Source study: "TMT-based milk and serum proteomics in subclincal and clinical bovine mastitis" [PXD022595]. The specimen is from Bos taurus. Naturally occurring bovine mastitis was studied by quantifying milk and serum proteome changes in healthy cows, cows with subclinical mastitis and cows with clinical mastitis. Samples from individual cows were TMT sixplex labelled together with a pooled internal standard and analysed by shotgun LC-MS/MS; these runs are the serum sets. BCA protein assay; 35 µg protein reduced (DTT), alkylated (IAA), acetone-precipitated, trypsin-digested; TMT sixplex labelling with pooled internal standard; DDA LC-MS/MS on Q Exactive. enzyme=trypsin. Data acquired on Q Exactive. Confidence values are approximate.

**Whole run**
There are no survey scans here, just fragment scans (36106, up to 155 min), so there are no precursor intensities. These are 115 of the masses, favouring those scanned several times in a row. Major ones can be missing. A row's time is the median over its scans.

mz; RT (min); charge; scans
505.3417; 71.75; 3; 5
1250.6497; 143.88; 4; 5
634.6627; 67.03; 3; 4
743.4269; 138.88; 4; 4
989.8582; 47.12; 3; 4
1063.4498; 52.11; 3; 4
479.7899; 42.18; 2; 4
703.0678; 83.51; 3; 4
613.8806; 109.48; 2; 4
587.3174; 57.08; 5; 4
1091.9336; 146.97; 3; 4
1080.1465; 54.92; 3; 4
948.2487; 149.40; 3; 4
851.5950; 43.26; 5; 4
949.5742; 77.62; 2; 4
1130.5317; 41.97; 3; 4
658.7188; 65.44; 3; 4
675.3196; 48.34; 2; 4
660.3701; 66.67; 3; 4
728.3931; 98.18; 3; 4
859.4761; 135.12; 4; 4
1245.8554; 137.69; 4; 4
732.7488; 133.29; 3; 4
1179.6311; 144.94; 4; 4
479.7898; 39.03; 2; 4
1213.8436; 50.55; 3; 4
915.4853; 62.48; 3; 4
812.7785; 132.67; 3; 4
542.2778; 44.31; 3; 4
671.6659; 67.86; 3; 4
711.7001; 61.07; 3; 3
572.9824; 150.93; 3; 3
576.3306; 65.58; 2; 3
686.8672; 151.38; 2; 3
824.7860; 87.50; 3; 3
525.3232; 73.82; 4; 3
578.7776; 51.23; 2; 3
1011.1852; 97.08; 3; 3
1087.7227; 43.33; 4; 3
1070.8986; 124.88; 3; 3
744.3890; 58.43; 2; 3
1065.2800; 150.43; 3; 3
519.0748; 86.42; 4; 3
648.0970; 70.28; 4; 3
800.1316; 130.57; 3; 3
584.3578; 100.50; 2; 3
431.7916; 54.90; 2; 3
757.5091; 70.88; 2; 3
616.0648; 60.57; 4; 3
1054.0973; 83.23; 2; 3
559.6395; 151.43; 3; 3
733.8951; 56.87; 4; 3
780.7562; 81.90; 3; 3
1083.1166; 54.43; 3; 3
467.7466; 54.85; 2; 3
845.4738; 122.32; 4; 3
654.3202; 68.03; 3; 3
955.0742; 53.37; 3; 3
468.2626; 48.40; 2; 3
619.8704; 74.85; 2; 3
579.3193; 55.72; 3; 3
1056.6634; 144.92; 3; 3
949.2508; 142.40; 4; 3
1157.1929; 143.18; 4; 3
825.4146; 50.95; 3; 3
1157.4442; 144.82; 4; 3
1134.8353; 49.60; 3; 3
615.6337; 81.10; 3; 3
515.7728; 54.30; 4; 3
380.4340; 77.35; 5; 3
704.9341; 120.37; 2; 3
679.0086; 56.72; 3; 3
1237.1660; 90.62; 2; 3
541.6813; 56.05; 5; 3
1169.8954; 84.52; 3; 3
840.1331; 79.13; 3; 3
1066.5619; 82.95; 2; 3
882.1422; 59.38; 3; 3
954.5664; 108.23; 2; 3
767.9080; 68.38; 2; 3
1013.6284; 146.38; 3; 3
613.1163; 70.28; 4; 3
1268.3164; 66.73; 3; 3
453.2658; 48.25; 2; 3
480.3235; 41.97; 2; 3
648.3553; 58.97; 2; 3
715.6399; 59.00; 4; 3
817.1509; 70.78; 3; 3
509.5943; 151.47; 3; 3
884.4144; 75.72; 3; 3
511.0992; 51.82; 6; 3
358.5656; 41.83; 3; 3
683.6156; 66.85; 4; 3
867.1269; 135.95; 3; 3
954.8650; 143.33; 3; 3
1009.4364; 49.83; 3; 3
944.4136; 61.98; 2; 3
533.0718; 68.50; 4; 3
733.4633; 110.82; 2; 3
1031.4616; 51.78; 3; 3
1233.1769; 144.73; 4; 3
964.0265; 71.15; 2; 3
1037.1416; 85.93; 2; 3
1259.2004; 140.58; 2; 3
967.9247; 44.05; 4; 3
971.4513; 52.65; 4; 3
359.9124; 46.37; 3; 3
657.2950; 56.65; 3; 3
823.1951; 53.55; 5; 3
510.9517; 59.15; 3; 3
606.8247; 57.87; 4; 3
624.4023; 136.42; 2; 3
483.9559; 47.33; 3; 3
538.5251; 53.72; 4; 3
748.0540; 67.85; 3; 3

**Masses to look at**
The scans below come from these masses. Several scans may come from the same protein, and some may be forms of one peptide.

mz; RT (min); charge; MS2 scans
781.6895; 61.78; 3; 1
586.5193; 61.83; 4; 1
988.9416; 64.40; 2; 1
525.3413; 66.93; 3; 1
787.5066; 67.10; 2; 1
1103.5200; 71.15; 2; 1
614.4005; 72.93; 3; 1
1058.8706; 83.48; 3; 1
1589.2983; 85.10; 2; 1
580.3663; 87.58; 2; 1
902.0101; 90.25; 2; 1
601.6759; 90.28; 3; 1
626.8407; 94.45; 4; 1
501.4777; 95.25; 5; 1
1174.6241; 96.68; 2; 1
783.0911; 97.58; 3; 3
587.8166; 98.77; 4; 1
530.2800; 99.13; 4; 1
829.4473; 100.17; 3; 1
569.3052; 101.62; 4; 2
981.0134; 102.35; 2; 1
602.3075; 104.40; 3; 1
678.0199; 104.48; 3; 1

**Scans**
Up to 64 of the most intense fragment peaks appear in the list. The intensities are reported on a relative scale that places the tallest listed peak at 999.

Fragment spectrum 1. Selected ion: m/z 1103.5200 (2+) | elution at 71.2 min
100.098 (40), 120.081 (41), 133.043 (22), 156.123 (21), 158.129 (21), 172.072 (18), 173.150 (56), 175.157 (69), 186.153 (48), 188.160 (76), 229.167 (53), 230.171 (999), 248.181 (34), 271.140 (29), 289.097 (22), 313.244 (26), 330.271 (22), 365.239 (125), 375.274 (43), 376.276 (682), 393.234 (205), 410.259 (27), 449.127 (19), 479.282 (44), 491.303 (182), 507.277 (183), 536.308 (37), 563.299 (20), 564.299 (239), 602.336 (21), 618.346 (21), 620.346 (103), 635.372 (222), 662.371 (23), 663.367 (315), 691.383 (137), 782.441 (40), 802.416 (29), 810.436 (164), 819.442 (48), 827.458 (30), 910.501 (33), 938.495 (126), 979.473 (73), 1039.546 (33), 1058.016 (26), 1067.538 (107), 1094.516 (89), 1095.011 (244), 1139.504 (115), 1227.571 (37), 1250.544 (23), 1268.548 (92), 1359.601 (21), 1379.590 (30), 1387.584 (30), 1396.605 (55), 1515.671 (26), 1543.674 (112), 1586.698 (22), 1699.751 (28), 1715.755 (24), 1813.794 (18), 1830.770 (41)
Fragment assignments: [(376.276, "y1"), (491.303, "y2"), (620.346, "y3"), (691.383, "y4"), (819.442, "y5"), (979.473, "y6"), (1139.504, "y7"), (1268.548, "y8"), (1396.605, "y9"), (1543.674, "y10"), (1699.751, "y12"), (1813.794, "y13"), (393.234, "b1"), (507.277, "b2"), (564.299, "b3"), (663.367, "b4"), (810.436, "b5"), (938.495, "b6"), (1067.538, "b7"), (1227.571, "b8"), (1515.671, "b10"), (1586.698, "b11"), (1830.770, "b13"), (602.336, "y3-H2O"), (802.416, "y5-NH3"), (1250.544, "y8-H2O"), (1379.590, "y9-NH3"), (365.239, "a1"), (479.282, "a2"), (536.308, "a3"), (635.372, "a4"), (782.441, "a5"), (910.501, "a6"), (1039.546, "a7"), (1094.516, "precursor-H2O 2+"), (1095.011, "precursor-NH3 2+"), (172.072, "internal NG"), (271.140, "internal NGV"), (289.097, "internal C(cam)Q"), (449.127, "internal C(cam)C(cam)Q"), (120.081, "F immonium"), (133.043, "C(cam) immonium"), (230.171, "cleaved tag")]
Candidate: (tmt)-YNGVFQEC(cam)C(cam)QAEDK(tmt) (99%)
Protein: Albumin (ALB, P02769)

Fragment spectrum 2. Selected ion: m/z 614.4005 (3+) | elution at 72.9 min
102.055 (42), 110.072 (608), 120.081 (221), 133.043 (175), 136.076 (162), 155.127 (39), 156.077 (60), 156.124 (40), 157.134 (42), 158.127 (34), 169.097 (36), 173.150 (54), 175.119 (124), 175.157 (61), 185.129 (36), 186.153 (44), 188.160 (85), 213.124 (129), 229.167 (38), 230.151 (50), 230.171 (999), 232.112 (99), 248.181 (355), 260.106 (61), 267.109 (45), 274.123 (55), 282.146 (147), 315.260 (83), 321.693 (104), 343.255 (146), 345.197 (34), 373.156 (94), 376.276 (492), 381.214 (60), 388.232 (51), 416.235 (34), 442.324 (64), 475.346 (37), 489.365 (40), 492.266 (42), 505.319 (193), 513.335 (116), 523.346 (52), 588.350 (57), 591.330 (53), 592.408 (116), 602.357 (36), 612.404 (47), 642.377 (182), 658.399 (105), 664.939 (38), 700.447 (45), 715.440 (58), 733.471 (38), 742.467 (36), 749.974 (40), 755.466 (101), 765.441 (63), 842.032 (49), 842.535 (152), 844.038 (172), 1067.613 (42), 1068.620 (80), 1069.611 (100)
Fragment assignments: [(376.276, "y1"), (513.335, "y2"), (612.404, "y3"), (592.408, "y6 2+"), (749.974, "y9 2+"), (343.255, "b1"), (442.324, "b2"), (658.399, "b4"), (664.939, "b8 2+"), (315.260, "a1"), (110.072, "H immonium"), (230.171, "cleaved tag")]
Candidate: (tmt)-LVTDLTK(tmt)VHK(tmt) (99%)
Protein: Albumin (ALB, P02769)

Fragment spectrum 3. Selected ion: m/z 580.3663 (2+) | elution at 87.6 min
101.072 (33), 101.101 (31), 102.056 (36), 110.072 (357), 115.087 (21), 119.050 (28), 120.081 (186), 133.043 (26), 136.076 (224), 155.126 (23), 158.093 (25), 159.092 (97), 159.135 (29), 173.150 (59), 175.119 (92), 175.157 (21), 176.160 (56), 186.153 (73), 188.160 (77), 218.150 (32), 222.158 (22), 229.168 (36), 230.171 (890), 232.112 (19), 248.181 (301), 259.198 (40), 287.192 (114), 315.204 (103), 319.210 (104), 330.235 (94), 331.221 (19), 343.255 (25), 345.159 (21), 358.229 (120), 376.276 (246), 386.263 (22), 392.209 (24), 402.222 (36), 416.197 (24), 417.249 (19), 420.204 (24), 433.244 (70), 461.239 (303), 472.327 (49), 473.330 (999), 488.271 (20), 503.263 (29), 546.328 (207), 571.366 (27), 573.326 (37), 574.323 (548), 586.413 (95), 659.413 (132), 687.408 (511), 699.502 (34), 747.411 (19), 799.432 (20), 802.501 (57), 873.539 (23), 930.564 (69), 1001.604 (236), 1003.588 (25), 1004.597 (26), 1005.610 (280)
Fragment assignments: [(376.276, "y1"), (473.330, "y2"), (586.413, "y3"), (699.502, "y4"), (802.501, "y5"), (873.539, "y6"), (287.192, "b1"), (358.229, "b2"), (461.239, "b3"), (574.323, "b4"), (687.408, "b5"), (259.198, "a1"), (330.235, "a2"), (433.244, "a3"), (546.328, "a4"), (659.413, "a5"), (571.366, "precursor-H2O 2+"), (230.171, "cleaved tag")]
Candidate: (tmt)-GACLLPK(tmt) (99%)
Protein: Albumin (ALB, P02769)

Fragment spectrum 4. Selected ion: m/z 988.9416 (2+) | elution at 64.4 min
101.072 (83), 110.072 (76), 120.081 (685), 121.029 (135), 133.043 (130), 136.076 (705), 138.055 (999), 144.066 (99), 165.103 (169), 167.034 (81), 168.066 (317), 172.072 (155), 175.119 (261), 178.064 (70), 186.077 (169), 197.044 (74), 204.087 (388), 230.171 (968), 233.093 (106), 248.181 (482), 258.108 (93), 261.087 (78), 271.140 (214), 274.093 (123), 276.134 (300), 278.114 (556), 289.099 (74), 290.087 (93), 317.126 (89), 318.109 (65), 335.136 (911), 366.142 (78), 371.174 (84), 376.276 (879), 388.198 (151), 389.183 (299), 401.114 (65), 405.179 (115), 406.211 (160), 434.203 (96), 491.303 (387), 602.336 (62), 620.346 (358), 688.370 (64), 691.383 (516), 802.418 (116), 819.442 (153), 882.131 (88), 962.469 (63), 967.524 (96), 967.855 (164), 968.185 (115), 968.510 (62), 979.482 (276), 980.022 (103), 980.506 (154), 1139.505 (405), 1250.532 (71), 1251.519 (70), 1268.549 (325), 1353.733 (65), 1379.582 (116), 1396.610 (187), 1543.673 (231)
Against scan 1, the neutral mass is about 229.16 Da lighter. Recurring here: scan 1's y3, y4, y5, y6, y7, y8, y9 and y10. Moved by the same mass: that scan's b2 to 278.114, b3 to 335.136, b4 to 434.203.
Fragment assignments: [(376.276, "y1"), (491.303, "y2"), (620.346, "y3"), (691.383, "y4"), (819.442, "y5"), (979.482, "y6"), (1139.505, "y7"), (1268.549, "y8"), (1396.610, "y9"), (1543.673, "y10"), (278.114, "b2"), (335.136, "b3"), (434.203, "b4"), (602.336, "y3-H2O"), (802.418, "y5-NH3"), (1250.532, "y8-H2O"), (1251.519, "y8-NH3"), (1379.582, "y9-NH3"), (261.087, "b2-NH3"), (317.126, "b3-H2O"), (318.109, "b3-NH3"), (406.211, "a4"), (172.072, "internal NG"), (258.108, "internal QE"), (271.140, "internal NGV"), (276.134, "internal FQ"), (289.099, "internal C(cam)Q"), (405.179, "internal FQE"), (101.072, "Q immonium"), (120.081, "F immonium"), (133.043, "C(cam) immonium"), (136.076, "Y immonium"), (230.171, "cleaved tag")]
Candidate: YNGVFQEC(cam)C(cam)QAEDK(tmt) (99%)
Protein: Albumin (ALB, P02769)

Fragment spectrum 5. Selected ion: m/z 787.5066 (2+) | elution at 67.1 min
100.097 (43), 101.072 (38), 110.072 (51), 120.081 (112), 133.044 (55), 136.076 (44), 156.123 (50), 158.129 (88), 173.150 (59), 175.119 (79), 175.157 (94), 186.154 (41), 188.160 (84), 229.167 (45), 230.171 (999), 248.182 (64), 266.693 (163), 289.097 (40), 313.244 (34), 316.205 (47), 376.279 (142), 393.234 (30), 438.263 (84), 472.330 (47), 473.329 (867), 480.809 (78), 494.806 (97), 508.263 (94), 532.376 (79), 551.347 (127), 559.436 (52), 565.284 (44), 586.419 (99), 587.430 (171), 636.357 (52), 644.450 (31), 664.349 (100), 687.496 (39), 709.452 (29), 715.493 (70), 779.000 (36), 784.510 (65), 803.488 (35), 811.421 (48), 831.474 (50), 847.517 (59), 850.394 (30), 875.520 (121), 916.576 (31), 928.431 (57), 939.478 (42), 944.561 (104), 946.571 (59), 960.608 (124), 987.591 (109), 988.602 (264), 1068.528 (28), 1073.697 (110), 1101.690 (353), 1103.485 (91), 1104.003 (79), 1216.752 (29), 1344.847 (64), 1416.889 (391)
Compared with scan 3, the neutral mass is about 414.28 Da heavier. Shared peaks include scan 3's y1, y2 and y3. Shifted by that mass: scan 3's b3 to 875.520 (b4 here), b4 to 988.602 (b5 here), b5 to 1101.690 (b6 here).
Fragment assignments: [(376.279, "y1"), (473.329, "y2"), (586.419, "y3"), (987.591, "y7"), (587.430, "b1"), (644.450, "b2"), (715.493, "b3"), (875.520, "b4"), (438.263, "b4 2+"), (988.602, "b5"), (494.806, "b5 2+"), (1101.690, "b6"), (551.347, "b6 2+"), (559.436, "a1"), (687.496, "a3"), (960.608, "a5"), (1073.697, "a6"), (779.000, "precursor-NH3 2+"), (289.097, "internal GAC(cam)"), (133.044, "C(cam) immonium"), (230.171, "cleaved tag")]
Candidate: (tmt)-K(tmt)GAC(cam)LLPK(tmt) (99%)
Protein: Albumin (ALB, P02769)

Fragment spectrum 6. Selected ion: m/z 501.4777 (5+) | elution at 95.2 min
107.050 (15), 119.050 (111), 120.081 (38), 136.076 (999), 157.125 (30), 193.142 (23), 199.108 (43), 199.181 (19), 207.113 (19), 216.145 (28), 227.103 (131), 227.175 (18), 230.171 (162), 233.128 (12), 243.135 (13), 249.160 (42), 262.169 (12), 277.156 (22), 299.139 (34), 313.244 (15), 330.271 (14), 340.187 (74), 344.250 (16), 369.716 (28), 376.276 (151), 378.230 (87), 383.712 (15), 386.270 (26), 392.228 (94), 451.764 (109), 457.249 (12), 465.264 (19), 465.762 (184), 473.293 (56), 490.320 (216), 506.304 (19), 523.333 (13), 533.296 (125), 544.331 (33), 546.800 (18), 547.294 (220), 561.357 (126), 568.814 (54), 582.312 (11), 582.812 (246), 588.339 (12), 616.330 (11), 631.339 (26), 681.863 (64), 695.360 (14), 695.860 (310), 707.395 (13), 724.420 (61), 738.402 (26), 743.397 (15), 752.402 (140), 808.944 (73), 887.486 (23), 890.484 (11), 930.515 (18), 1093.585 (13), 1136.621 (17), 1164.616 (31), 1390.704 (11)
Fragment assignments: [(376.276, "y1"), (490.320, "y2"), (561.357, "y3"), (724.420, "y4"), (887.486, "y5"), (386.270, "b1"), (523.333, "b2"), (262.169, "b2 2+"), (392.228, "b4 2+"), (930.515, "b5"), (465.762, "b5 2+"), (1093.585, "b6"), (547.294, "b6 2+"), (1164.616, "b7"), (582.812, "b7 2+"), (631.339, "b8 2+"), (1390.704, "b9"), (695.860, "b9 2+"), (752.402, "b10 2+"), (808.944, "b11 2+"), (890.484, "b12 2+"), (473.293, "y2-NH3"), (544.331, "y3-NH3"), (707.395, "y4-NH3"), (506.304, "b2-NH3"), (383.712, "b4-NH3 2+"), (457.249, "b5-NH3 2+"), (743.397, "b10-H2O 2+"), (1136.621, "a7"), (199.108, "internal PE-CO"), (199.181, "internal LL-CO"), (227.103, "internal PE"), (227.175, "internal LL"), (243.135, "internal EL"), (249.160, "internal LY-CO"), (277.156, "internal LY"), (340.187, "internal PEL"), (120.081, "F immonium"), (136.076, "Y immonium"), (230.171, "cleaved tag")]
Candidate: (tmt)-RHPYFYAPELLYYANK(tmt) (99%)
Protein: Albumin (ALB, P02769)

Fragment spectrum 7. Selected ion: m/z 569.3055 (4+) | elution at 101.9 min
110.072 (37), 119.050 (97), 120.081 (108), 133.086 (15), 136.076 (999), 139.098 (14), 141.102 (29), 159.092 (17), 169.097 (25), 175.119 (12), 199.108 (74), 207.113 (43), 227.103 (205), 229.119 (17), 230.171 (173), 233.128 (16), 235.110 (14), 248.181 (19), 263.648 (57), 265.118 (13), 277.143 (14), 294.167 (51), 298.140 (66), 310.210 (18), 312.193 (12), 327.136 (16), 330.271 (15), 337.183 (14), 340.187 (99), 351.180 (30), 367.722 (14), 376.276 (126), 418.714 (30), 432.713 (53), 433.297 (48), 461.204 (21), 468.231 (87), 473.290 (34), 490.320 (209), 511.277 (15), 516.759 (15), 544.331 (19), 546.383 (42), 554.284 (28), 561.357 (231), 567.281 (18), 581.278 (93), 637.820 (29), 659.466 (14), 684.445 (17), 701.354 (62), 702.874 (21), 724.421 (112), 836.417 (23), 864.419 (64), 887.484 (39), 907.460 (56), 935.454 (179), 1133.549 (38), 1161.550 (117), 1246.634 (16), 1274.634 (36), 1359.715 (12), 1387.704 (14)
Against scan 6, this peptide measures about 229.16 Da lighter. The peaks in common include scan 6's y1, y2, y3, y4 and y5. Shifted by that mass, divided by the ion's charge: scan 6's b2 to 294.167, b5 to 701.354, b5 2+ to 351.180, b6 to 864.419, b6 2+ to 432.713.
Fragment assignments: [(376.276, "y1"), (490.320, "y2"), (561.357, "y3"), (724.421, "y4"), (887.484, "y5"), (294.167, "b2"), (554.284, "b4"), (701.354, "b5"), (351.180, "b5 2+"), (864.419, "b6"), (432.713, "b6 2+"), (935.454, "b7"), (468.231, "b7 2+"), (516.759, "b8 2+"), (1161.550, "b9"), (581.278, "b9 2+"), (1274.634, "b10"), (637.820, "b10 2+"), (473.290, "y2-NH3"), (544.331, "y3-NH3"), (277.143, "b2-NH3"), (836.417, "a6"), (907.460, "a7"), (1133.549, "a9"), (1246.634, "a10"), (141.102, "internal AP-CO"), (169.097, "internal AP"), (199.108, "internal PE-CO"), (207.113, "internal YA-CO"), (227.103, "internal PE"), (235.110, "internal YA"), (298.140, "internal APE"), (327.136, "internal YY"), (340.187, "internal PEL"), (461.204, "internal YAPE"), (110.072, "H immonium"), (120.081, "F immonium"), (136.076, "Y immonium"), (230.171, "cleaved tag")]
Candidate: RHPYFYAPELLYYANK(tmt) (99%)
Protein: Albumin (ALB, P02769)

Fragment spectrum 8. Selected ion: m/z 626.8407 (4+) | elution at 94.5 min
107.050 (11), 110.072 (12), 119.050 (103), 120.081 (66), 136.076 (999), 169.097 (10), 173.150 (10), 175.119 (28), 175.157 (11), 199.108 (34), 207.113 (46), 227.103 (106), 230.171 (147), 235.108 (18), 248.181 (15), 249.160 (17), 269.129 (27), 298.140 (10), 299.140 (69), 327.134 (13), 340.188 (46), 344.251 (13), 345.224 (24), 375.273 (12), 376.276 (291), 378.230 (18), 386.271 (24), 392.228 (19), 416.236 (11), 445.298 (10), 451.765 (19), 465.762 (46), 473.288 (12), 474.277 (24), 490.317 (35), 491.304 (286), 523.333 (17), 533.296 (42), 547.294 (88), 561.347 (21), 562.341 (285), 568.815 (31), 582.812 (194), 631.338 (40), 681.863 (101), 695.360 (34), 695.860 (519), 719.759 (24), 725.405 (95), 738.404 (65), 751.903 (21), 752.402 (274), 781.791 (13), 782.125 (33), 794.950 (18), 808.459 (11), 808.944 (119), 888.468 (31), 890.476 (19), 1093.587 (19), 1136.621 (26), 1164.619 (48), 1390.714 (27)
Compared with scan 6, the neutral mass is about 0.98 Da heavier. Recurring here: that scan's b7 2+, b8 2+, b9, b9 2+, b10 2+, b11 2+, b12 2+ and y1. Shifted by that mass: that scan's y2 to 491.304, y3 to 562.341, y4 to 725.405, y5 to 888.468.
Fragment assignments: [(376.276, "y1"), (491.304, "y2"), (562.341, "y3"), (725.405, "y4"), (888.468, "y5"), (386.271, "b1"), (523.333, "b2"), (392.228, "b4 2+"), (465.762, "b5 2+"), (1093.587, "b6"), (547.294, "b6 2+"), (1164.619, "b7"), (582.812, "b7 2+"), (631.338, "b8 2+"), (1390.714, "b9"), (695.860, "b9 2+"), (752.402, "b10 2+"), (808.944, "b11 2+"), (890.476, "b12 2+"), (474.277, "y2-NH3"), (1136.621, "a7"), (169.097, "internal AP"), (199.108, "internal PE-CO"), (207.113, "internal YA-CO"), (227.103, "internal PE"), (235.108, "internal YA"), (298.140, "internal APE"), (299.140, "internal YY-CO"), (327.134, "internal YY"), (340.188, "internal PEL"), (110.072, "H immonium"), (120.081, "F immonium"), (136.076, "Y immonium"), (230.171, "cleaved tag")]
Candidate: (tmt)-RHPYFYAPELLYYAN(deam)K(tmt) (99%)
Protein: Albumin (ALB, P02769)

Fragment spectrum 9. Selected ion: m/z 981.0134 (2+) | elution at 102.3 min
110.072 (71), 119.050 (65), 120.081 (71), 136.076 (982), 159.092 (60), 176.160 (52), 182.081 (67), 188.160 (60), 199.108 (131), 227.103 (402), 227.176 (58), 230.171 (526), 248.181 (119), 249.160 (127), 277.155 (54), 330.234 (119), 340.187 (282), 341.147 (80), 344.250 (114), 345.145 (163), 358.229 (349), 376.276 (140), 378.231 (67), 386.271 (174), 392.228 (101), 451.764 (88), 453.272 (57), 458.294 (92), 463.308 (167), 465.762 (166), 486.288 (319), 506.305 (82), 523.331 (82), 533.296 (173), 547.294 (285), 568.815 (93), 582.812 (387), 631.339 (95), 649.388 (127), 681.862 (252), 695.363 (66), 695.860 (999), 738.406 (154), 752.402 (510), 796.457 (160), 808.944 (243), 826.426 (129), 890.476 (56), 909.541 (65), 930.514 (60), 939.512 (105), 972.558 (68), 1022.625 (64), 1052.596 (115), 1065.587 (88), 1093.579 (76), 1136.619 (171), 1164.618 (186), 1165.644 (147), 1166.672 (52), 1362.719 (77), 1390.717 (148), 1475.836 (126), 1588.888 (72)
Relative to scan 6, the neutral mass is about 542.34 Da lighter. The peaks in common include scan 6's b7, b7 2+, b8 2+, b9, b9 2+, b10 2+, b11 2+ and b12 2+. Moved by the same mass: that scan's y4 to 182.081 (y1 here), y5 to 345.145 (y2 here).
Fragment assignments: [(182.081, "y1"), (345.145, "y2"), (386.271, "b1"), (523.331, "b2"), (930.514, "b5"), (1093.579, "b6"), (547.294, "b6 2+"), (1164.618, "b7"), (582.812, "b7 2+"), (631.339, "b8 2+"), (1390.717, "b9"), (695.860, "b9 2+"), (752.402, "b10 2+"), (808.944, "b11 2+"), (890.476, "b12 2+"), (506.305, "b2-NH3"), (1065.587, "a6"), (1136.619, "a7"), (1362.719, "a9"), (199.108, "internal PE-CO"), (227.103, "internal PE"), (227.176, "internal LL"), (249.160, "internal LY-CO"), (277.155, "internal LY"), (340.187, "internal PEL"), (453.272, "internal PELL"), (110.072, "H immonium"), (120.081, "F immonium"), (136.076, "Y immonium"), (230.171, "cleaved tag")]
Candidate: (tmt)-RHPYFYAPELLYY (99%)
Protein: Albumin (ALB, P02769)

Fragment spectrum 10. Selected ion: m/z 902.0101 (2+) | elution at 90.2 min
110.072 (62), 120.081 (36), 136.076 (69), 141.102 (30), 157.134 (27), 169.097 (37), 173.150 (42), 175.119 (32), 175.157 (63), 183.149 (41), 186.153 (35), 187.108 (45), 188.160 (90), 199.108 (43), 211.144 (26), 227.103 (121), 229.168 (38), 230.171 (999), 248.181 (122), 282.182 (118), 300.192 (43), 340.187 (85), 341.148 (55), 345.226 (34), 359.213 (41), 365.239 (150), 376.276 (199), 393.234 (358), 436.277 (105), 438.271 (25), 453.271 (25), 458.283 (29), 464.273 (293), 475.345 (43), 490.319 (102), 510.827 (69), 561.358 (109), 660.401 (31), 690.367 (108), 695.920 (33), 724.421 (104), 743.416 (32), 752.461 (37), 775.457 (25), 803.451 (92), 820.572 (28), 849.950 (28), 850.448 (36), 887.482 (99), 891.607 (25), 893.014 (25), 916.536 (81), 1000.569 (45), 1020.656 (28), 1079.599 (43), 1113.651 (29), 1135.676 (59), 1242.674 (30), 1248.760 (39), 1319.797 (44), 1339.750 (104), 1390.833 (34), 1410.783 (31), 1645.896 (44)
Against scan 7, the neutral mass is about 471.19 Da lighter. Shared peaks include that scan's y1, y2, y3, y4 and y5. Shifted by that mass: scan 7's b6 to 393.234 (b1 here), b7 to 464.273 (b2 here), b9 to 690.367 (b4 here), b10 to 803.451 (b5 here).
Fragment assignments: [(376.276, "y1"), (490.319, "y2"), (561.358, "y3"), (724.421, "y4"), (887.482, "y5"), (1000.569, "y6"), (1113.651, "y7"), (1339.750, "y9"), (1410.783, "y10"), (393.234, "b1"), (464.273, "b2"), (690.367, "b4"), (803.451, "b5"), (916.536, "b6"), (1079.599, "b7"), (1242.674, "b8"), (365.239, "a1"), (436.277, "a2"), (775.457, "a5"), (141.102, "internal AP-CO"), (169.097, "internal AP"), (199.108, "internal PE-CO"), (227.103, "internal PE"), (340.187, "internal PEL"), (453.271, "internal PELL"), (136.076, "Y immonium"), (230.171, "cleaved tag")]
Candidate: (tmt)-YAPELLYYANK(tmt) (99%)
Protein: Albumin (ALB, P02769)

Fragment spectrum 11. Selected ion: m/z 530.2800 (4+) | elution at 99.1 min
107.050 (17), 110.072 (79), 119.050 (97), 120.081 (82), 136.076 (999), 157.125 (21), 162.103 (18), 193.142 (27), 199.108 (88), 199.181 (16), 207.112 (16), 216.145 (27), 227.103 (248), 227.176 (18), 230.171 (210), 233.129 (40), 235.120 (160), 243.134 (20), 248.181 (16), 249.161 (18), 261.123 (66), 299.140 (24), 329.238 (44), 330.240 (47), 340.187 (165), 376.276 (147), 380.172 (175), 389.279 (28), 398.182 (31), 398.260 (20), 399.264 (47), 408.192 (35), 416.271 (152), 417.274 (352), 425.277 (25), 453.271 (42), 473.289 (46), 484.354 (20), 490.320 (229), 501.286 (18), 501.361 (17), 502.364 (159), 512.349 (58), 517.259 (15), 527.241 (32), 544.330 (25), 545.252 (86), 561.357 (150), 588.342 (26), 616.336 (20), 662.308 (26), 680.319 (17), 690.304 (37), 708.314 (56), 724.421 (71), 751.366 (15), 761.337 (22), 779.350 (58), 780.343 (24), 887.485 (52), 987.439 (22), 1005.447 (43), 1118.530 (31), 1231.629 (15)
Relative to scan 7, this peptide measures about 156.10 Da lighter. Recurring here: that scan's y1, y2, y3, y4 and y5. Moved by the same mass: scan 7's b4 to 398.182 (b3 here), b5 to 545.252 (b4 here), b6 to 708.314 (b5 here), b7 to 779.350 (b6 here), b9 to 1005.447 (b8 here).
Fragment assignments: [(376.276, "y1"), (490.320, "y2"), (561.357, "y3"), (724.421, "y4"), (887.485, "y5"), (235.120, "b2"), (398.182, "b3"), (545.252, "b4"), (708.314, "b5"), (779.350, "b6"), (1005.447, "b8"), (1118.530, "b9"), (1231.629, "b10"), (473.289, "y2-NH3"), (544.330, "y3-NH3"), (380.172, "b3-H2O"), (527.241, "b4-H2O"), (690.304, "b5-H2O"), (761.337, "b6-H2O"), (987.439, "b8-H2O"), (517.259, "a4"), (680.319, "a5"), (199.108, "internal PE-CO"), (199.181, "internal LL-CO"), (227.103, "internal PE"), (227.176, "internal LL"), (233.129, "internal PY-CO"), (243.134, "internal EL"), (261.123, "internal PY"), (340.187, "internal PEL"), (408.192, "internal PYF"), (453.271, "internal PELL"), (616.336, "internal PELLY"), (110.072, "H immonium"), (120.081, "F immonium"), (136.076, "Y immonium"), (230.171, "cleaved tag")]
Candidate: HPYFYAPELLYYANK(tmt) (99%)
Protein: Albumin (ALB, P02769)

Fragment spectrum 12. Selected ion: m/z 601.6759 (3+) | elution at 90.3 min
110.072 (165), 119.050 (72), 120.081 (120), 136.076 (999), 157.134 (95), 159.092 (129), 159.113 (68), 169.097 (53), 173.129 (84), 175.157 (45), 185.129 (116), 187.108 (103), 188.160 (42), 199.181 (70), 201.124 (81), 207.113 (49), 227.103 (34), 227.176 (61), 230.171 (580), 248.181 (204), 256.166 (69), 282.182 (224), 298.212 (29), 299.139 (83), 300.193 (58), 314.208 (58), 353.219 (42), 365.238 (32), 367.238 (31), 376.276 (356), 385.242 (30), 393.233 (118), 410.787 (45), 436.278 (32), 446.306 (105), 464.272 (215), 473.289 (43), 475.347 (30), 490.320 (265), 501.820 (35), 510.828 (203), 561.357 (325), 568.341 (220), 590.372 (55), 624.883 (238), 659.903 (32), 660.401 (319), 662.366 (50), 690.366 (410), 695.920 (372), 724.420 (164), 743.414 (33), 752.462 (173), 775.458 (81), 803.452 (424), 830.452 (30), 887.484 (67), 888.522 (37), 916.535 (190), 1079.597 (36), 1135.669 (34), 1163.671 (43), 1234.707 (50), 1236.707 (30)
The same neutral mass as scan 10, in a different charge state and at about the same time. Recurring here: scan 10's b5, b6, b7, y1, y2, y3, y4 and y5.
Fragment assignments: [(376.276, "y1"), (490.320, "y2"), (561.357, "y3"), (724.420, "y4"), (887.484, "y5"), (393.233, "b1"), (464.272, "b2"), (690.366, "b4"), (803.452, "b5"), (916.535, "b6"), (1079.597, "b7"), (473.289, "y2-NH3"), (365.238, "a1"), (436.278, "a2"), (775.458, "a5"), (169.097, "internal AP"), (199.181, "internal LL-CO"), (227.103, "internal PE"), (227.176, "internal LL"), (136.076, "Y immonium"), (230.171, "cleaved tag")]
Candidate: (tmt)-YAPELLYYANK(tmt) (99%)
Protein: Albumin (ALB, P02769)

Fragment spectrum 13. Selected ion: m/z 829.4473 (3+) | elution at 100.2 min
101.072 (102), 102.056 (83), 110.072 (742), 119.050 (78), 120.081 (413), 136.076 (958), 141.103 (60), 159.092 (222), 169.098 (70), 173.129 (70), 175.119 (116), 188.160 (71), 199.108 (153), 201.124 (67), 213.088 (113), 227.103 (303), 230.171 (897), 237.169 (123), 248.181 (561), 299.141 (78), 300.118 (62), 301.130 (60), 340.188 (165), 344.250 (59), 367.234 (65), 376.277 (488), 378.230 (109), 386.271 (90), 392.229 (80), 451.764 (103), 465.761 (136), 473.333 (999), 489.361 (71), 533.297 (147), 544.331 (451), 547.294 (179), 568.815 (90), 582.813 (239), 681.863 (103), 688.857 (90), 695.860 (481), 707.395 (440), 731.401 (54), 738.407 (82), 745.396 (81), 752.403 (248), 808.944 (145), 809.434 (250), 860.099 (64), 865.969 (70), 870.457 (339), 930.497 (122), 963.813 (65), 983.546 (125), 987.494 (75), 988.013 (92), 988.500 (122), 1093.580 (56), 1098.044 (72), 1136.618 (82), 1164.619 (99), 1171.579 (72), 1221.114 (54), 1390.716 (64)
Against scan 6, this peptide measures about 17.03 Da lighter. Recurring here: scan 6's b6 2+, b7, b7 2+, b9, b9 2+, b10 2+, b11 2+ and y1. Moved by the same mass: scan 6's y3 to 544.331, y4 to 707.395, y5 to 870.457.
Fragment assignments: [(376.277, "y1"), (544.331, "y3"), (707.395, "y4"), (870.457, "y5"), (983.546, "y6"), (386.271, "b1"), (392.229, "b4 2+"), (465.761, "b5 2+"), (1093.580, "b6"), (547.294, "b6 2+"), (1164.619, "b7"), (582.813, "b7 2+"), (1390.716, "b9"), (695.860, "b9 2+"), (752.403, "b10 2+"), (808.944, "b11 2+"), (1136.618, "a7"), (141.103, "internal AP-CO"), (169.098, "internal AP"), (199.108, "internal PE-CO"), (227.103, "internal PE"), (340.188, "internal PEL"), (102.056, "E immonium"), (110.072, "H immonium"), (120.081, "F immonium"), (136.076, "Y immonium"), (230.171, "cleaved tag")]
Candidate: (tmt)-RHPYFYAPELLYYAN(-nh3)K(tmt) (75%); else another sequence or form (25%)
Protein: Albumin (ALB, P02769), if the peptide is right

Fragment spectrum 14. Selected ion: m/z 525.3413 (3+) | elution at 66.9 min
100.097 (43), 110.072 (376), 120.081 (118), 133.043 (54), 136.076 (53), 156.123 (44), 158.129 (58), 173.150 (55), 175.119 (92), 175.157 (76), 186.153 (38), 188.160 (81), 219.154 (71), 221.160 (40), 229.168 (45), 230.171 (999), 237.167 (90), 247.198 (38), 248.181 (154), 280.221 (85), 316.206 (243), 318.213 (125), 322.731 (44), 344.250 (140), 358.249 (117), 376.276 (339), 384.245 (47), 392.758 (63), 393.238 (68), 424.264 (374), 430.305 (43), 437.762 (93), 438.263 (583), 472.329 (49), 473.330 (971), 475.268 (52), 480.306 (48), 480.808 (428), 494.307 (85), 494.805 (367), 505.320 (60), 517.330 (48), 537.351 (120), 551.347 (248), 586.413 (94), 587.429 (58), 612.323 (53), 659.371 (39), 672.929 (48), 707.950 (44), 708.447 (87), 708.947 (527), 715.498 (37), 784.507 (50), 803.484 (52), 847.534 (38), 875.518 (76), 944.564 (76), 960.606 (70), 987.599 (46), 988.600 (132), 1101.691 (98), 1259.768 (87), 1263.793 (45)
Same neutral mass as scan 5, in a different charge state and at about the same time. Shared peaks include scan 5's b4 2+, b5, b5 2+, b6, b6 2+, y1, y2 and y3.
Fragment assignments: [(376.276, "y1"), (473.330, "y2"), (237.167, "y2 2+"), (586.413, "y3"), (587.429, "b1"), (322.731, "b2 2+"), (358.249, "b3 2+"), (875.518, "b4"), (438.263, "b4 2+"), (988.600, "b5"), (494.805, "b5 2+"), (1101.691, "b6"), (551.347, "b6 2+"), (960.606, "a5"), (133.043, "C(cam) immonium"), (230.171, "cleaved tag")]
Candidate: (tmt)-K(tmt)GAC(cam)LLPK(tmt) (99%)
Protein: Albumin (ALB, P02769)

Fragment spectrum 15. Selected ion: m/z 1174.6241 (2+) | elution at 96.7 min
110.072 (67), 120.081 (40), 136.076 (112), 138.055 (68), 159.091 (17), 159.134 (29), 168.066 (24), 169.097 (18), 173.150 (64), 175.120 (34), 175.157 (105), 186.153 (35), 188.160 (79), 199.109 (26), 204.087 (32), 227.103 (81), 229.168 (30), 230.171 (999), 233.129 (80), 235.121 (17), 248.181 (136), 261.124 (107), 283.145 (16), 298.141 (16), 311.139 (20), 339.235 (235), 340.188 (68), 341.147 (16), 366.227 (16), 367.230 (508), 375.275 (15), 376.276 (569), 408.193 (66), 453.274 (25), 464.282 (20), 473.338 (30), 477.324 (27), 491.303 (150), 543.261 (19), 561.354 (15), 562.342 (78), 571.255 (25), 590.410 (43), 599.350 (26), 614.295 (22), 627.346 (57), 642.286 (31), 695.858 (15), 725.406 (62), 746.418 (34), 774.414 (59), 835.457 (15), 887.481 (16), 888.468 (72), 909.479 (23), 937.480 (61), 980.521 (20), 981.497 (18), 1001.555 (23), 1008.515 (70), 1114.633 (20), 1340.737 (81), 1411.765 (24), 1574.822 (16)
Against scan 8, this peptide measures about 156.10 Da lighter. Recurring here: that scan's y1, y2, y3, y4 and y5. Moved by the same mass: that scan's b2 to 367.230 (b1 here), b6 to 937.480 (b5 here), b7 to 1008.515 (b6 here).
Fragment assignments: [(376.276, "y1"), (491.303, "y2"), (562.342, "y3"), (725.406, "y4"), (888.468, "y5"), (1001.555, "y6"), (1114.633, "y7"), (1340.737, "y9"), (1411.765, "y10"), (1574.822, "y11"), (367.230, "b1"), (464.282, "b2"), (627.346, "b3"), (774.414, "b4"), (937.480, "b5"), (1008.515, "b6"), (339.235, "a1"), (599.350, "a3"), (746.418, "a4"), (909.479, "a5"), (980.521, "a6"), (169.097, "internal AP"), (199.109, "internal PE-CO"), (227.103, "internal PE"), (233.129, "internal PY-CO"), (261.124, "internal PY"), (283.145, "internal YF-CO"), (298.141, "internal APE"), (311.139, "internal YF"), (340.188, "internal PEL"), (408.193, "internal PYF"), (453.274, "internal PELL"), (571.255, "internal PYFY"), (110.072, "H immonium"), (120.081, "F immonium"), (136.076, "Y immonium"), (230.171, "cleaved tag")]
Candidate: (tmt)-HPYFYAPELLYYAN(deam)K(tmt) (99%)
Protein: Albumin (ALB, P02769)

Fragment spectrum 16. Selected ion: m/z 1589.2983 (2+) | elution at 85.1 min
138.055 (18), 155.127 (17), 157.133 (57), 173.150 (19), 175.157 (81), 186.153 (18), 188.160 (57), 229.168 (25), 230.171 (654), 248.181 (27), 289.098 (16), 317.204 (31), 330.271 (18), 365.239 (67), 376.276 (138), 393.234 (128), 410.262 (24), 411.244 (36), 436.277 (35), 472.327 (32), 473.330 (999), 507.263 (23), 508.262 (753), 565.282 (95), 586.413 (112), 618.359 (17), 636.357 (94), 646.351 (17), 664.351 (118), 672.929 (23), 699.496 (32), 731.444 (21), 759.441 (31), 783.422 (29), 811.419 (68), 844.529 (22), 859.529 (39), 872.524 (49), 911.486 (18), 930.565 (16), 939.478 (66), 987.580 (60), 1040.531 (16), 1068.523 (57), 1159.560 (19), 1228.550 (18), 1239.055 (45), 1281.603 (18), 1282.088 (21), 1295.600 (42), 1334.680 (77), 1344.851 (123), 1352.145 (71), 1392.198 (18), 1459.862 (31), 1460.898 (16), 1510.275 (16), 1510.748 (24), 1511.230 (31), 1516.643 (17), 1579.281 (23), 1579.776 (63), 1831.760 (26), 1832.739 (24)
Fragment assignments: [(376.276, "y1"), (473.330, "y2"), (586.413, "y3"), (699.496, "y4"), (859.529, "y5"), (930.565, "y6"), (987.580, "y7"), (1344.851, "y8"), (1459.862, "y9"), (1334.680, "y19 2+"), (393.234, "b1"), (508.262, "b2"), (565.282, "b3"), (664.351, "b4"), (811.419, "b5"), (939.478, "b6"), (1068.523, "b7"), (1228.550, "b8"), (1516.643, "b10"), (1831.760, "b13"), (1239.055, "b17 2+"), (1295.600, "b18 2+"), (1352.145, "b19 2+"), (365.239, "a1"), (636.357, "a4"), (783.422, "a5"), (911.486, "a6"), (1040.531, "a7"), (1579.281, "precursor-H2O 2+"), (1579.776, "precursor-NH3 2+"), (289.098, "internal C(cam)Q"), (646.351, "internal K(tmt)GAC(cam)"), (230.171, "cleaved tag")]
Candidate: (tmt)-YN(deam)GVFQEC(cam)C(cam)QAEDK(tmt)GAC(cam)LLPK(tmt) via the M+2 peak (90%)
Protein: Albumin (ALB, P02769)

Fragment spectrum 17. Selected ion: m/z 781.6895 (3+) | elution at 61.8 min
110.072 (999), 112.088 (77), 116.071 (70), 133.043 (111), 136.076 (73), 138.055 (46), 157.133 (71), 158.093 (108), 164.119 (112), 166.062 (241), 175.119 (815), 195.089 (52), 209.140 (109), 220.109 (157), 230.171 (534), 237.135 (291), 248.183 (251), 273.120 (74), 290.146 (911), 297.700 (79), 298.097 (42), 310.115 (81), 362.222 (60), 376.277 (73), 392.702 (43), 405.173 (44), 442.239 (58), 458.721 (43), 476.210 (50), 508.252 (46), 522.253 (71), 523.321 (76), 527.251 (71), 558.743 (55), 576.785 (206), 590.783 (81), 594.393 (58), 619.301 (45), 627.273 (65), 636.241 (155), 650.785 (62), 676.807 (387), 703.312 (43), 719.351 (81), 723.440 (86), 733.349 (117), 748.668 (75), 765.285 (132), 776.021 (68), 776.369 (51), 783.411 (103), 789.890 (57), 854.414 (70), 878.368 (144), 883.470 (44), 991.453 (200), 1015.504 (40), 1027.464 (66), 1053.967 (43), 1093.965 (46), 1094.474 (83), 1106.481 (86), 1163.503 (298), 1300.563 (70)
Fragment assignments: [(175.119, "y1"), (290.146, "y2"), (405.173, "y3"), (476.210, "y4"), (636.241, "y5"), (765.285, "y6"), (878.368, "y7"), (991.453, "y8"), (1106.481, "y9"), (1163.503, "y10"), (1300.563, "y11"), (650.785, "y11 2+"), (1053.967, "y15 2+"), (748.668, "y16 3+"), (237.135, "b2"), (594.393, "b3"), (297.700, "b3 2+"), (723.440, "b4"), (362.222, "b4 2+"), (883.470, "b5"), (442.239, "b5 2+"), (522.253, "b6 2+"), (590.783, "b7 2+"), (676.807, "b9 2+"), (733.349, "b10 2+"), (789.890, "b11 2+"), (854.414, "b12 2+"), (1027.464, "b15 2+"), (158.093, "y1-NH3"), (273.120, "y2-NH3"), (310.115, "y5-NH3 2+"), (209.140, "a2"), (776.021, "precursor-NH3 3+"), (195.089, "internal HG"), (298.097, "internal C(cam)H"), (110.072, "H immonium"), (112.088, "R-NH3 immonium"), (133.043, "C(cam) immonium"), (230.171, "cleaved tag")]
Candidate: VHK(tmt)EC(cam)C(cam)HGDLLEC(cam)ADDR (99%)
Protein: Albumin (ALB, P02769)

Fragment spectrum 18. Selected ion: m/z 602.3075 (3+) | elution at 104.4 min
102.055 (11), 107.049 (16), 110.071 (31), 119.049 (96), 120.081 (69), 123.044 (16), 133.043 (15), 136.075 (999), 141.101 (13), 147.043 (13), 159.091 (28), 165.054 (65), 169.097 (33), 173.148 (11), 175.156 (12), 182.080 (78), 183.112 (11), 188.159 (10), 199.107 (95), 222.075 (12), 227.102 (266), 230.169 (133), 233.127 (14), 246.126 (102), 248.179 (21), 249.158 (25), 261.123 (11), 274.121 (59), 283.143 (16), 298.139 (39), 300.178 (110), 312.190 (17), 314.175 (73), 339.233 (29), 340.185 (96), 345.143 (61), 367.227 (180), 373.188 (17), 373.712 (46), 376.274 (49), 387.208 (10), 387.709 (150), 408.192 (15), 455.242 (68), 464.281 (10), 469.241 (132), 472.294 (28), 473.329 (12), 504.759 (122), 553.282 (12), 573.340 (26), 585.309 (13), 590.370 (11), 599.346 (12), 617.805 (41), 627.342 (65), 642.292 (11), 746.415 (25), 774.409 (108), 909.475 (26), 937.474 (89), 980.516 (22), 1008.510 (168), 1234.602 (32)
Relative to scan 9, this peptide measures about 156.11 Da lighter. Recurring here: scan 9's y1 and y2. Shifted by that mass, divided by the ion's charge: that scan's b2 to 367.227 (b1 here), b5 to 774.409 (b4 here), b6 to 937.474 (b5 here), b6 2+ to 469.241 (b5 2+ here), b7 to 1008.510 (b6 here).
Fragment assignments: [(182.080, "y1"), (345.143, "y2"), (367.227, "b1"), (464.281, "b2"), (627.342, "b3"), (314.175, "b3 2+"), (774.409, "b4"), (387.709, "b4 2+"), (937.474, "b5"), (469.241, "b5 2+"), (1008.510, "b6"), (504.759, "b6 2+"), (553.282, "b7 2+"), (1234.602, "b8"), (617.805, "b8 2+"), (339.233, "a1"), (599.346, "a3"), (746.415, "a4"), (909.475, "a5"), (980.516, "a6"), (141.101, "internal AP-CO"), (169.097, "internal AP"), (199.107, "internal PE-CO"), (227.102, "internal PE"), (233.127, "internal PY-CO"), (261.123, "internal PY"), (298.139, "internal APE"), (340.185, "internal PEL"), (408.192, "internal PYF"), (642.292, "internal PYFYA"), (102.055, "E immonium"), (110.071, "H immonium"), (120.081, "F immonium"), (136.075, "Y immonium"), (230.169, "cleaved tag")]
Candidate: (tmt)-HPYFYAPELLYY (99%)
Protein: Albumin (ALB, P02769)

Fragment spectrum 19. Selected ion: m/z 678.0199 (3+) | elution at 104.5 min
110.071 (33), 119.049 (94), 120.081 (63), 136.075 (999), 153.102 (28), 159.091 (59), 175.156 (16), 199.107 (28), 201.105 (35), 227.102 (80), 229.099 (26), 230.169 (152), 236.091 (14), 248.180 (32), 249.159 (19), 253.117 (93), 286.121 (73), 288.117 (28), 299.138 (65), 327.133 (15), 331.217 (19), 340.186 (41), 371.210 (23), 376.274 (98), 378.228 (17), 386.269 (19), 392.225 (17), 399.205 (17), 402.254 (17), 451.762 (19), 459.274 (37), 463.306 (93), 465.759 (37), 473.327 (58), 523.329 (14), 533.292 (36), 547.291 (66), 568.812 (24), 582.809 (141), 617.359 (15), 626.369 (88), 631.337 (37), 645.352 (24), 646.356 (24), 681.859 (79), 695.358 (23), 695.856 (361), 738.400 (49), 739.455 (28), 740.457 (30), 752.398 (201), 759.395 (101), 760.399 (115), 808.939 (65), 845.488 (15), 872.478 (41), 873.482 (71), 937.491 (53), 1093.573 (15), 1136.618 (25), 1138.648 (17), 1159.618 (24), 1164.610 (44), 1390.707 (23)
Compared with scan 9, the neutral mass is about 71.03 Da heavier. The peaks in common include that scan's b6 2+, b7, b7 2+, b8 2+, b9, b9 2+, b10 2+ and b11 2+.
Fragment assignments: [(253.117, "y2"), (386.269, "b1"), (523.329, "b2"), (392.225, "b4 2+"), (465.759, "b5 2+"), (1093.573, "b6"), (547.291, "b6 2+"), (1164.610, "b7"), (582.809, "b7 2+"), (631.337, "b8 2+"), (1390.707, "b9"), (695.856, "b9 2+"), (752.398, "b10 2+"), (808.939, "b11 2+"), (1136.618, "a7"), (199.107, "internal PE-CO"), (227.102, "internal PE"), (299.138, "internal YY-CO"), (327.133, "internal YY"), (340.186, "internal PEL"), (110.071, "H immonium"), (120.081, "F immonium"), (136.075, "Y immonium"), (230.169, "cleaved tag")]
Candidate: (tmt)-RHPYFYAPELLYYA (99%)
Protein: Albumin (ALB, P02769)

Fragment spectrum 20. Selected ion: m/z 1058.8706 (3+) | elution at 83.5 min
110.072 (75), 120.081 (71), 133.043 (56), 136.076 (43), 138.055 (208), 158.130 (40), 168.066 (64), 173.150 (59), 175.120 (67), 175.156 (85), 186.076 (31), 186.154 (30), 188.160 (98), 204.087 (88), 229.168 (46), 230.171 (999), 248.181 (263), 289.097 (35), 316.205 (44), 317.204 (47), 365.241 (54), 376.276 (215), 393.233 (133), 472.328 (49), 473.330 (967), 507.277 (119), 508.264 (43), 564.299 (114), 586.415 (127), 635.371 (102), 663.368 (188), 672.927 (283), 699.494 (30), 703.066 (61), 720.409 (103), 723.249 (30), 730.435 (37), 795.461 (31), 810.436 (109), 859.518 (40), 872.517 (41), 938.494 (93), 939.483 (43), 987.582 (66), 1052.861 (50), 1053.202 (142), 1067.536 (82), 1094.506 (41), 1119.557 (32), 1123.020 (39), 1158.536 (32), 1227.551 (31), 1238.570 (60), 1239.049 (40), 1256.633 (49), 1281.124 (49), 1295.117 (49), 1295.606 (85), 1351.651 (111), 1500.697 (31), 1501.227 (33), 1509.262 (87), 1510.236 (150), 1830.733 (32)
Relative to scan 1, the neutral mass is about 968.56 Da heavier. The peaks in common include scan 1's b3, b4, b5, b6, b7, b8, b13 and y1.
Fragment assignments: [(376.276, "y1"), (473.330, "y2"), (586.415, "y3"), (699.494, "y4"), (859.518, "y5"), (987.582, "y7"), (672.927, "y8 2+"), (730.435, "y9 2+"), (1256.633, "y17 2+"), (393.233, "b1"), (507.277, "b2"), (564.299, "b3"), (663.368, "b4"), (810.436, "b5"), (938.494, "b6"), (1067.536, "b7"), (1227.551, "b8"), (1830.733, "b13"), (1094.506, "b14 2+"), (1123.020, "b15 2+"), (1158.536, "b16 2+"), (1238.570, "b17 2+"), (1295.117, "b18 2+"), (1351.651, "b19 2+"), (365.241, "a1"), (635.371, "a4"), (1052.861, "precursor-H2O 3+"), (1053.202, "precursor-NH3 3+"), (289.097, "internal C(cam)Q"), (120.081, "F immonium"), (133.043, "C(cam) immonium"), (136.076, "Y immonium"), (230.171, "cleaved tag")]
Candidate: (tmt)-YNGVFQEC(cam)C(cam)QAEDK(tmt)GAC(cam)LLPK(tmt) (99%)
Protein: Albumin (ALB, P02769)

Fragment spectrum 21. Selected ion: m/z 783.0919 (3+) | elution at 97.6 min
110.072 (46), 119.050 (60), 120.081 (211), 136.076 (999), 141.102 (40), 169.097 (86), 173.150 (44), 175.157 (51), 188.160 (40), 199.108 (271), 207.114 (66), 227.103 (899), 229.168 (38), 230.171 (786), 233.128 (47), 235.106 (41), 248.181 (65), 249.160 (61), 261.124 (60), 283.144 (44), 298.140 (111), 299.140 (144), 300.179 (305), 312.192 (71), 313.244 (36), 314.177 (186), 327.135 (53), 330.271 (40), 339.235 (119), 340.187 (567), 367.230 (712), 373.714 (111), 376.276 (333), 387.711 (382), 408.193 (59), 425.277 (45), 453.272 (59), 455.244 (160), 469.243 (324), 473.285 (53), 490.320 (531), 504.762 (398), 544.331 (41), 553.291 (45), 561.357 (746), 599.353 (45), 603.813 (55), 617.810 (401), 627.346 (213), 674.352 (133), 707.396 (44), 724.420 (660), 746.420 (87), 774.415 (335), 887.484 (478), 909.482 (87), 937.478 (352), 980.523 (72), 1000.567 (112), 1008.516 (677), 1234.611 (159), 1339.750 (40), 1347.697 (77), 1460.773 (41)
Relative to scan 11, this peptide measures about 229.16 Da heavier. The peaks in common include that scan's y1, y2, y3, y4 and y5. Shifted by that mass: that scan's b3 to 627.346, b4 to 774.415, b5 to 937.478, b6 to 1008.516, b8 to 1234.611.
Fragment assignments: [(376.276, "y1"), (490.320, "y2"), (561.357, "y3"), (724.420, "y4"), (887.484, "y5"), (1000.567, "y6"), (1339.750, "y9"), (367.230, "b1"), (627.346, "b3"), (314.177, "b3 2+"), (774.415, "b4"), (387.711, "b4 2+"), (937.478, "b5"), (469.243, "b5 2+"), (1008.516, "b6"), (504.762, "b6 2+"), (553.291, "b7 2+"), (1234.611, "b8"), (617.810, "b8 2+"), (1347.697, "b9"), (674.352, "b9 2+"), (1460.773, "b10"), (544.331, "y3-NH3"), (707.396, "y4-NH3"), (339.235, "a1"), (599.353, "a3"), (746.420, "a4"), (909.482, "a5"), (980.523, "a6"), (141.102, "internal AP-CO"), (169.097, "internal AP"), (199.108, "internal PE-CO"), (207.114, "internal YA-CO"), (227.103, "internal PE"), (233.128, "internal PY-CO"), (235.106, "internal YA"), (261.124, "internal PY"), (298.140, "internal APE"), (299.140, "internal YY-CO"), (327.135, "internal YY"), (340.187, "internal PEL"), (408.193, "internal PYF"), (453.272, "internal PELL"), (110.072, "H immonium"), (120.081, "F immonium"), (136.076, "Y immonium"), (230.171, "cleaved tag")]
Candidate: (tmt)-HPYFYAPELLYYANK(tmt) (99%)
Protein: Albumin (ALB, P02769)

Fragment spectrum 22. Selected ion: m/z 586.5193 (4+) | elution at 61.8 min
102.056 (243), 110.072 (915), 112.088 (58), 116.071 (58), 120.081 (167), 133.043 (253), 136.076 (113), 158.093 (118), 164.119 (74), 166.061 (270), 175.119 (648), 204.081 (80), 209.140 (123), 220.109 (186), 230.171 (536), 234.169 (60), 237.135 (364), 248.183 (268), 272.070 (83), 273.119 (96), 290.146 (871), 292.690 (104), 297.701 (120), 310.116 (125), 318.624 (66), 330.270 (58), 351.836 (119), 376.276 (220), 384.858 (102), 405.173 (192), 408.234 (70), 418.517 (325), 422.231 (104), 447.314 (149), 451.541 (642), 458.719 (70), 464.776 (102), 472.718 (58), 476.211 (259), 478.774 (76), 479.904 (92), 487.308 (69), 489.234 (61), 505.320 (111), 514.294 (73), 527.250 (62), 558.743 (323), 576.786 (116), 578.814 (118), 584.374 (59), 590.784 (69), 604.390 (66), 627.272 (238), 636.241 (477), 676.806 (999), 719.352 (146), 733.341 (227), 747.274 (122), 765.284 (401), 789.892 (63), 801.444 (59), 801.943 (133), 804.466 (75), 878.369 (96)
The same neutral mass as scan 17, in a different charge state and at about the same time. Shared peaks include that scan's b11 2+, y1, y2, y3, y4, y5, y6 and y7.
Fragment assignments: [(175.119, "y1"), (290.146, "y2"), (405.173, "y3"), (476.211, "y4"), (636.241, "y5"), (318.624, "y5 2+"), (765.284, "y6"), (878.369, "y7"), (237.135, "b2"), (297.701, "b3 2+"), (590.784, "b7 2+"), (676.806, "b9 2+"), (451.541, "b9 3+"), (489.234, "b10 3+"), (789.892, "b11 2+"), (158.093, "y1-NH3"), (273.119, "y2-NH3"), (747.274, "y6-H2O"), (209.140, "a2"), (310.116, "internal HGD"), (487.308, "internal K(tmt)E"), (102.056, "E immonium"), (110.072, "H immonium"), (112.088, "R-NH3 immonium"), (133.043, "C(cam) immonium"), (230.171, "cleaved tag")]
Candidate: VHK(tmt)EC(cam)C(cam)HGDLLEC(cam)ADDR (99%)
Protein: Albumin (ALB, P02769)

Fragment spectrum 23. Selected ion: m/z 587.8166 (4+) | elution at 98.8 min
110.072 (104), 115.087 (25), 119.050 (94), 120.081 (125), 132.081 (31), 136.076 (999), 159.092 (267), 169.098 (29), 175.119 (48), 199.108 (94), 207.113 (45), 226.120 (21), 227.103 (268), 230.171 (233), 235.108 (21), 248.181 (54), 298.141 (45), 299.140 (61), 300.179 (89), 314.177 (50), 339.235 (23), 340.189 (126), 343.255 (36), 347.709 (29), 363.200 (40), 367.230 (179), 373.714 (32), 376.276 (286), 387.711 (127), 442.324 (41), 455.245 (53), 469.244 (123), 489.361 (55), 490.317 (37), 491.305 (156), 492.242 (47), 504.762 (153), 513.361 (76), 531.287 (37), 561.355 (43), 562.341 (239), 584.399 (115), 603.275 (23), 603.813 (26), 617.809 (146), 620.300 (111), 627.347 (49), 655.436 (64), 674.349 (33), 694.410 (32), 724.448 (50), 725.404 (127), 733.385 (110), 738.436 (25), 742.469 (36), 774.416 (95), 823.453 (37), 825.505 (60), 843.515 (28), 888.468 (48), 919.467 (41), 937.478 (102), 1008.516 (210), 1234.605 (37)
Same neutral mass as scan 15, at another charge, but 2 min later. Recurring here: scan 15's b4, b5, b6, y1, y2, y3, y4 and y5.
Fragment assignments: [(376.276, "y1"), (491.305, "y2"), (562.341, "y3"), (725.404, "y4"), (888.468, "y5"), (367.230, "b1"), (627.347, "b3"), (314.177, "b3 2+"), (774.416, "b4"), (387.711, "b4 2+"), (937.478, "b5"), (469.244, "b5 2+"), (1008.516, "b6"), (504.762, "b6 2+"), (1234.605, "b8"), (617.809, "b8 2+"), (674.349, "b9 2+"), (919.467, "b5-H2O"), (339.235, "a1"), (169.098, "internal AP"), (199.108, "internal PE-CO"), (207.113, "internal YA-CO"), (227.103, "internal PE"), (235.108, "internal YA"), (298.141, "internal APE"), (340.189, "internal PEL"), (110.072, "H immonium"), (120.081, "F immonium"), (136.076, "Y immonium"), (230.171, "cleaved tag")]
Candidate: (tmt)-HPYFYAPELLYYAN(deam)K(tmt) (98%)
Protein: Albumin (ALB, P02769)

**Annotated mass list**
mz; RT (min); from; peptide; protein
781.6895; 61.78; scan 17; VHK(tmt)EC(cam)C(cam)HGDLLEC(cam)ADDR; ALB
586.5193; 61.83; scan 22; VHK(tmt)EC(cam)C(cam)HGDLLEC(cam)ADDR; ALB
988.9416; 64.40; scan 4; YNGVFQEC(cam)C(cam)QAEDK(tmt); ALB
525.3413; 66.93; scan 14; (tmt)-K(tmt)GAC(cam)LLPK(tmt); ALB
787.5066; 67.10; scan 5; (tmt)-K(tmt)GAC(cam)LLPK(tmt); ALB
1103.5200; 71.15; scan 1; (tmt)-YNGVFQEC(cam)C(cam)QAEDK(tmt); ALB
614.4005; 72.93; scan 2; (tmt)-LVTDLTK(tmt)VHK(tmt); ALB
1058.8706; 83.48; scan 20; (tmt)-YNGVFQEC(cam)C(cam)QAEDK(tmt)GAC(cam)LLPK(tmt); ALB
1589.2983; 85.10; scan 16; (tmt)-YN(deam)GVFQEC(cam)C(cam)QAEDK(tmt)GAC(cam)LLPK(tmt) via the M+2 peak; ALB
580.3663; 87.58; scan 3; (tmt)-GACLLPK(tmt); ALB
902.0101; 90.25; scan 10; (tmt)-YAPELLYYANK(tmt); ALB
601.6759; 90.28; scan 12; (tmt)-YAPELLYYANK(tmt); ALB
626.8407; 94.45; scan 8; (tmt)-RHPYFYAPELLYYAN(deam)K(tmt); ALB
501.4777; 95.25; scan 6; (tmt)-RHPYFYAPELLYYANK(tmt); ALB
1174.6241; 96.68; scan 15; (tmt)-HPYFYAPELLYYAN(deam)K(tmt); ALB
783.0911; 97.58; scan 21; (tmt)-HPYFYAPELLYYANK(tmt); ALB
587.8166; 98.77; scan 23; (tmt)-HPYFYAPELLYYAN(deam)K(tmt); ALB
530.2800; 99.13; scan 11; HPYFYAPELLYYANK(tmt); ALB
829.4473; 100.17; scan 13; (tmt)-RHPYFYAPELLYYAN(-nh3)K(tmt) (uncertain); ALB, if the peptide is right
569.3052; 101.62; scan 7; RHPYFYAPELLYYANK(tmt); ALB
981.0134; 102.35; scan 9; (tmt)-RHPYFYAPELLYY; ALB
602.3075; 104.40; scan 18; (tmt)-HPYFYAPELLYY; ALB
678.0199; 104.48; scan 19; (tmt)-RHPYFYAPELLYYA; ALB

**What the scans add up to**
- Scans 1, 2, 3, 4, 5, 6, 7, 8, 9, 10, 11, 12, 14, 15, 16, 17, 18, 19, 20, 21, 22 and 23: 12 peptides of Albumin (ALB, P02769). These scans cover residues 168-204 and 257-280 of its 607 residues. Scan 13 may belong here too.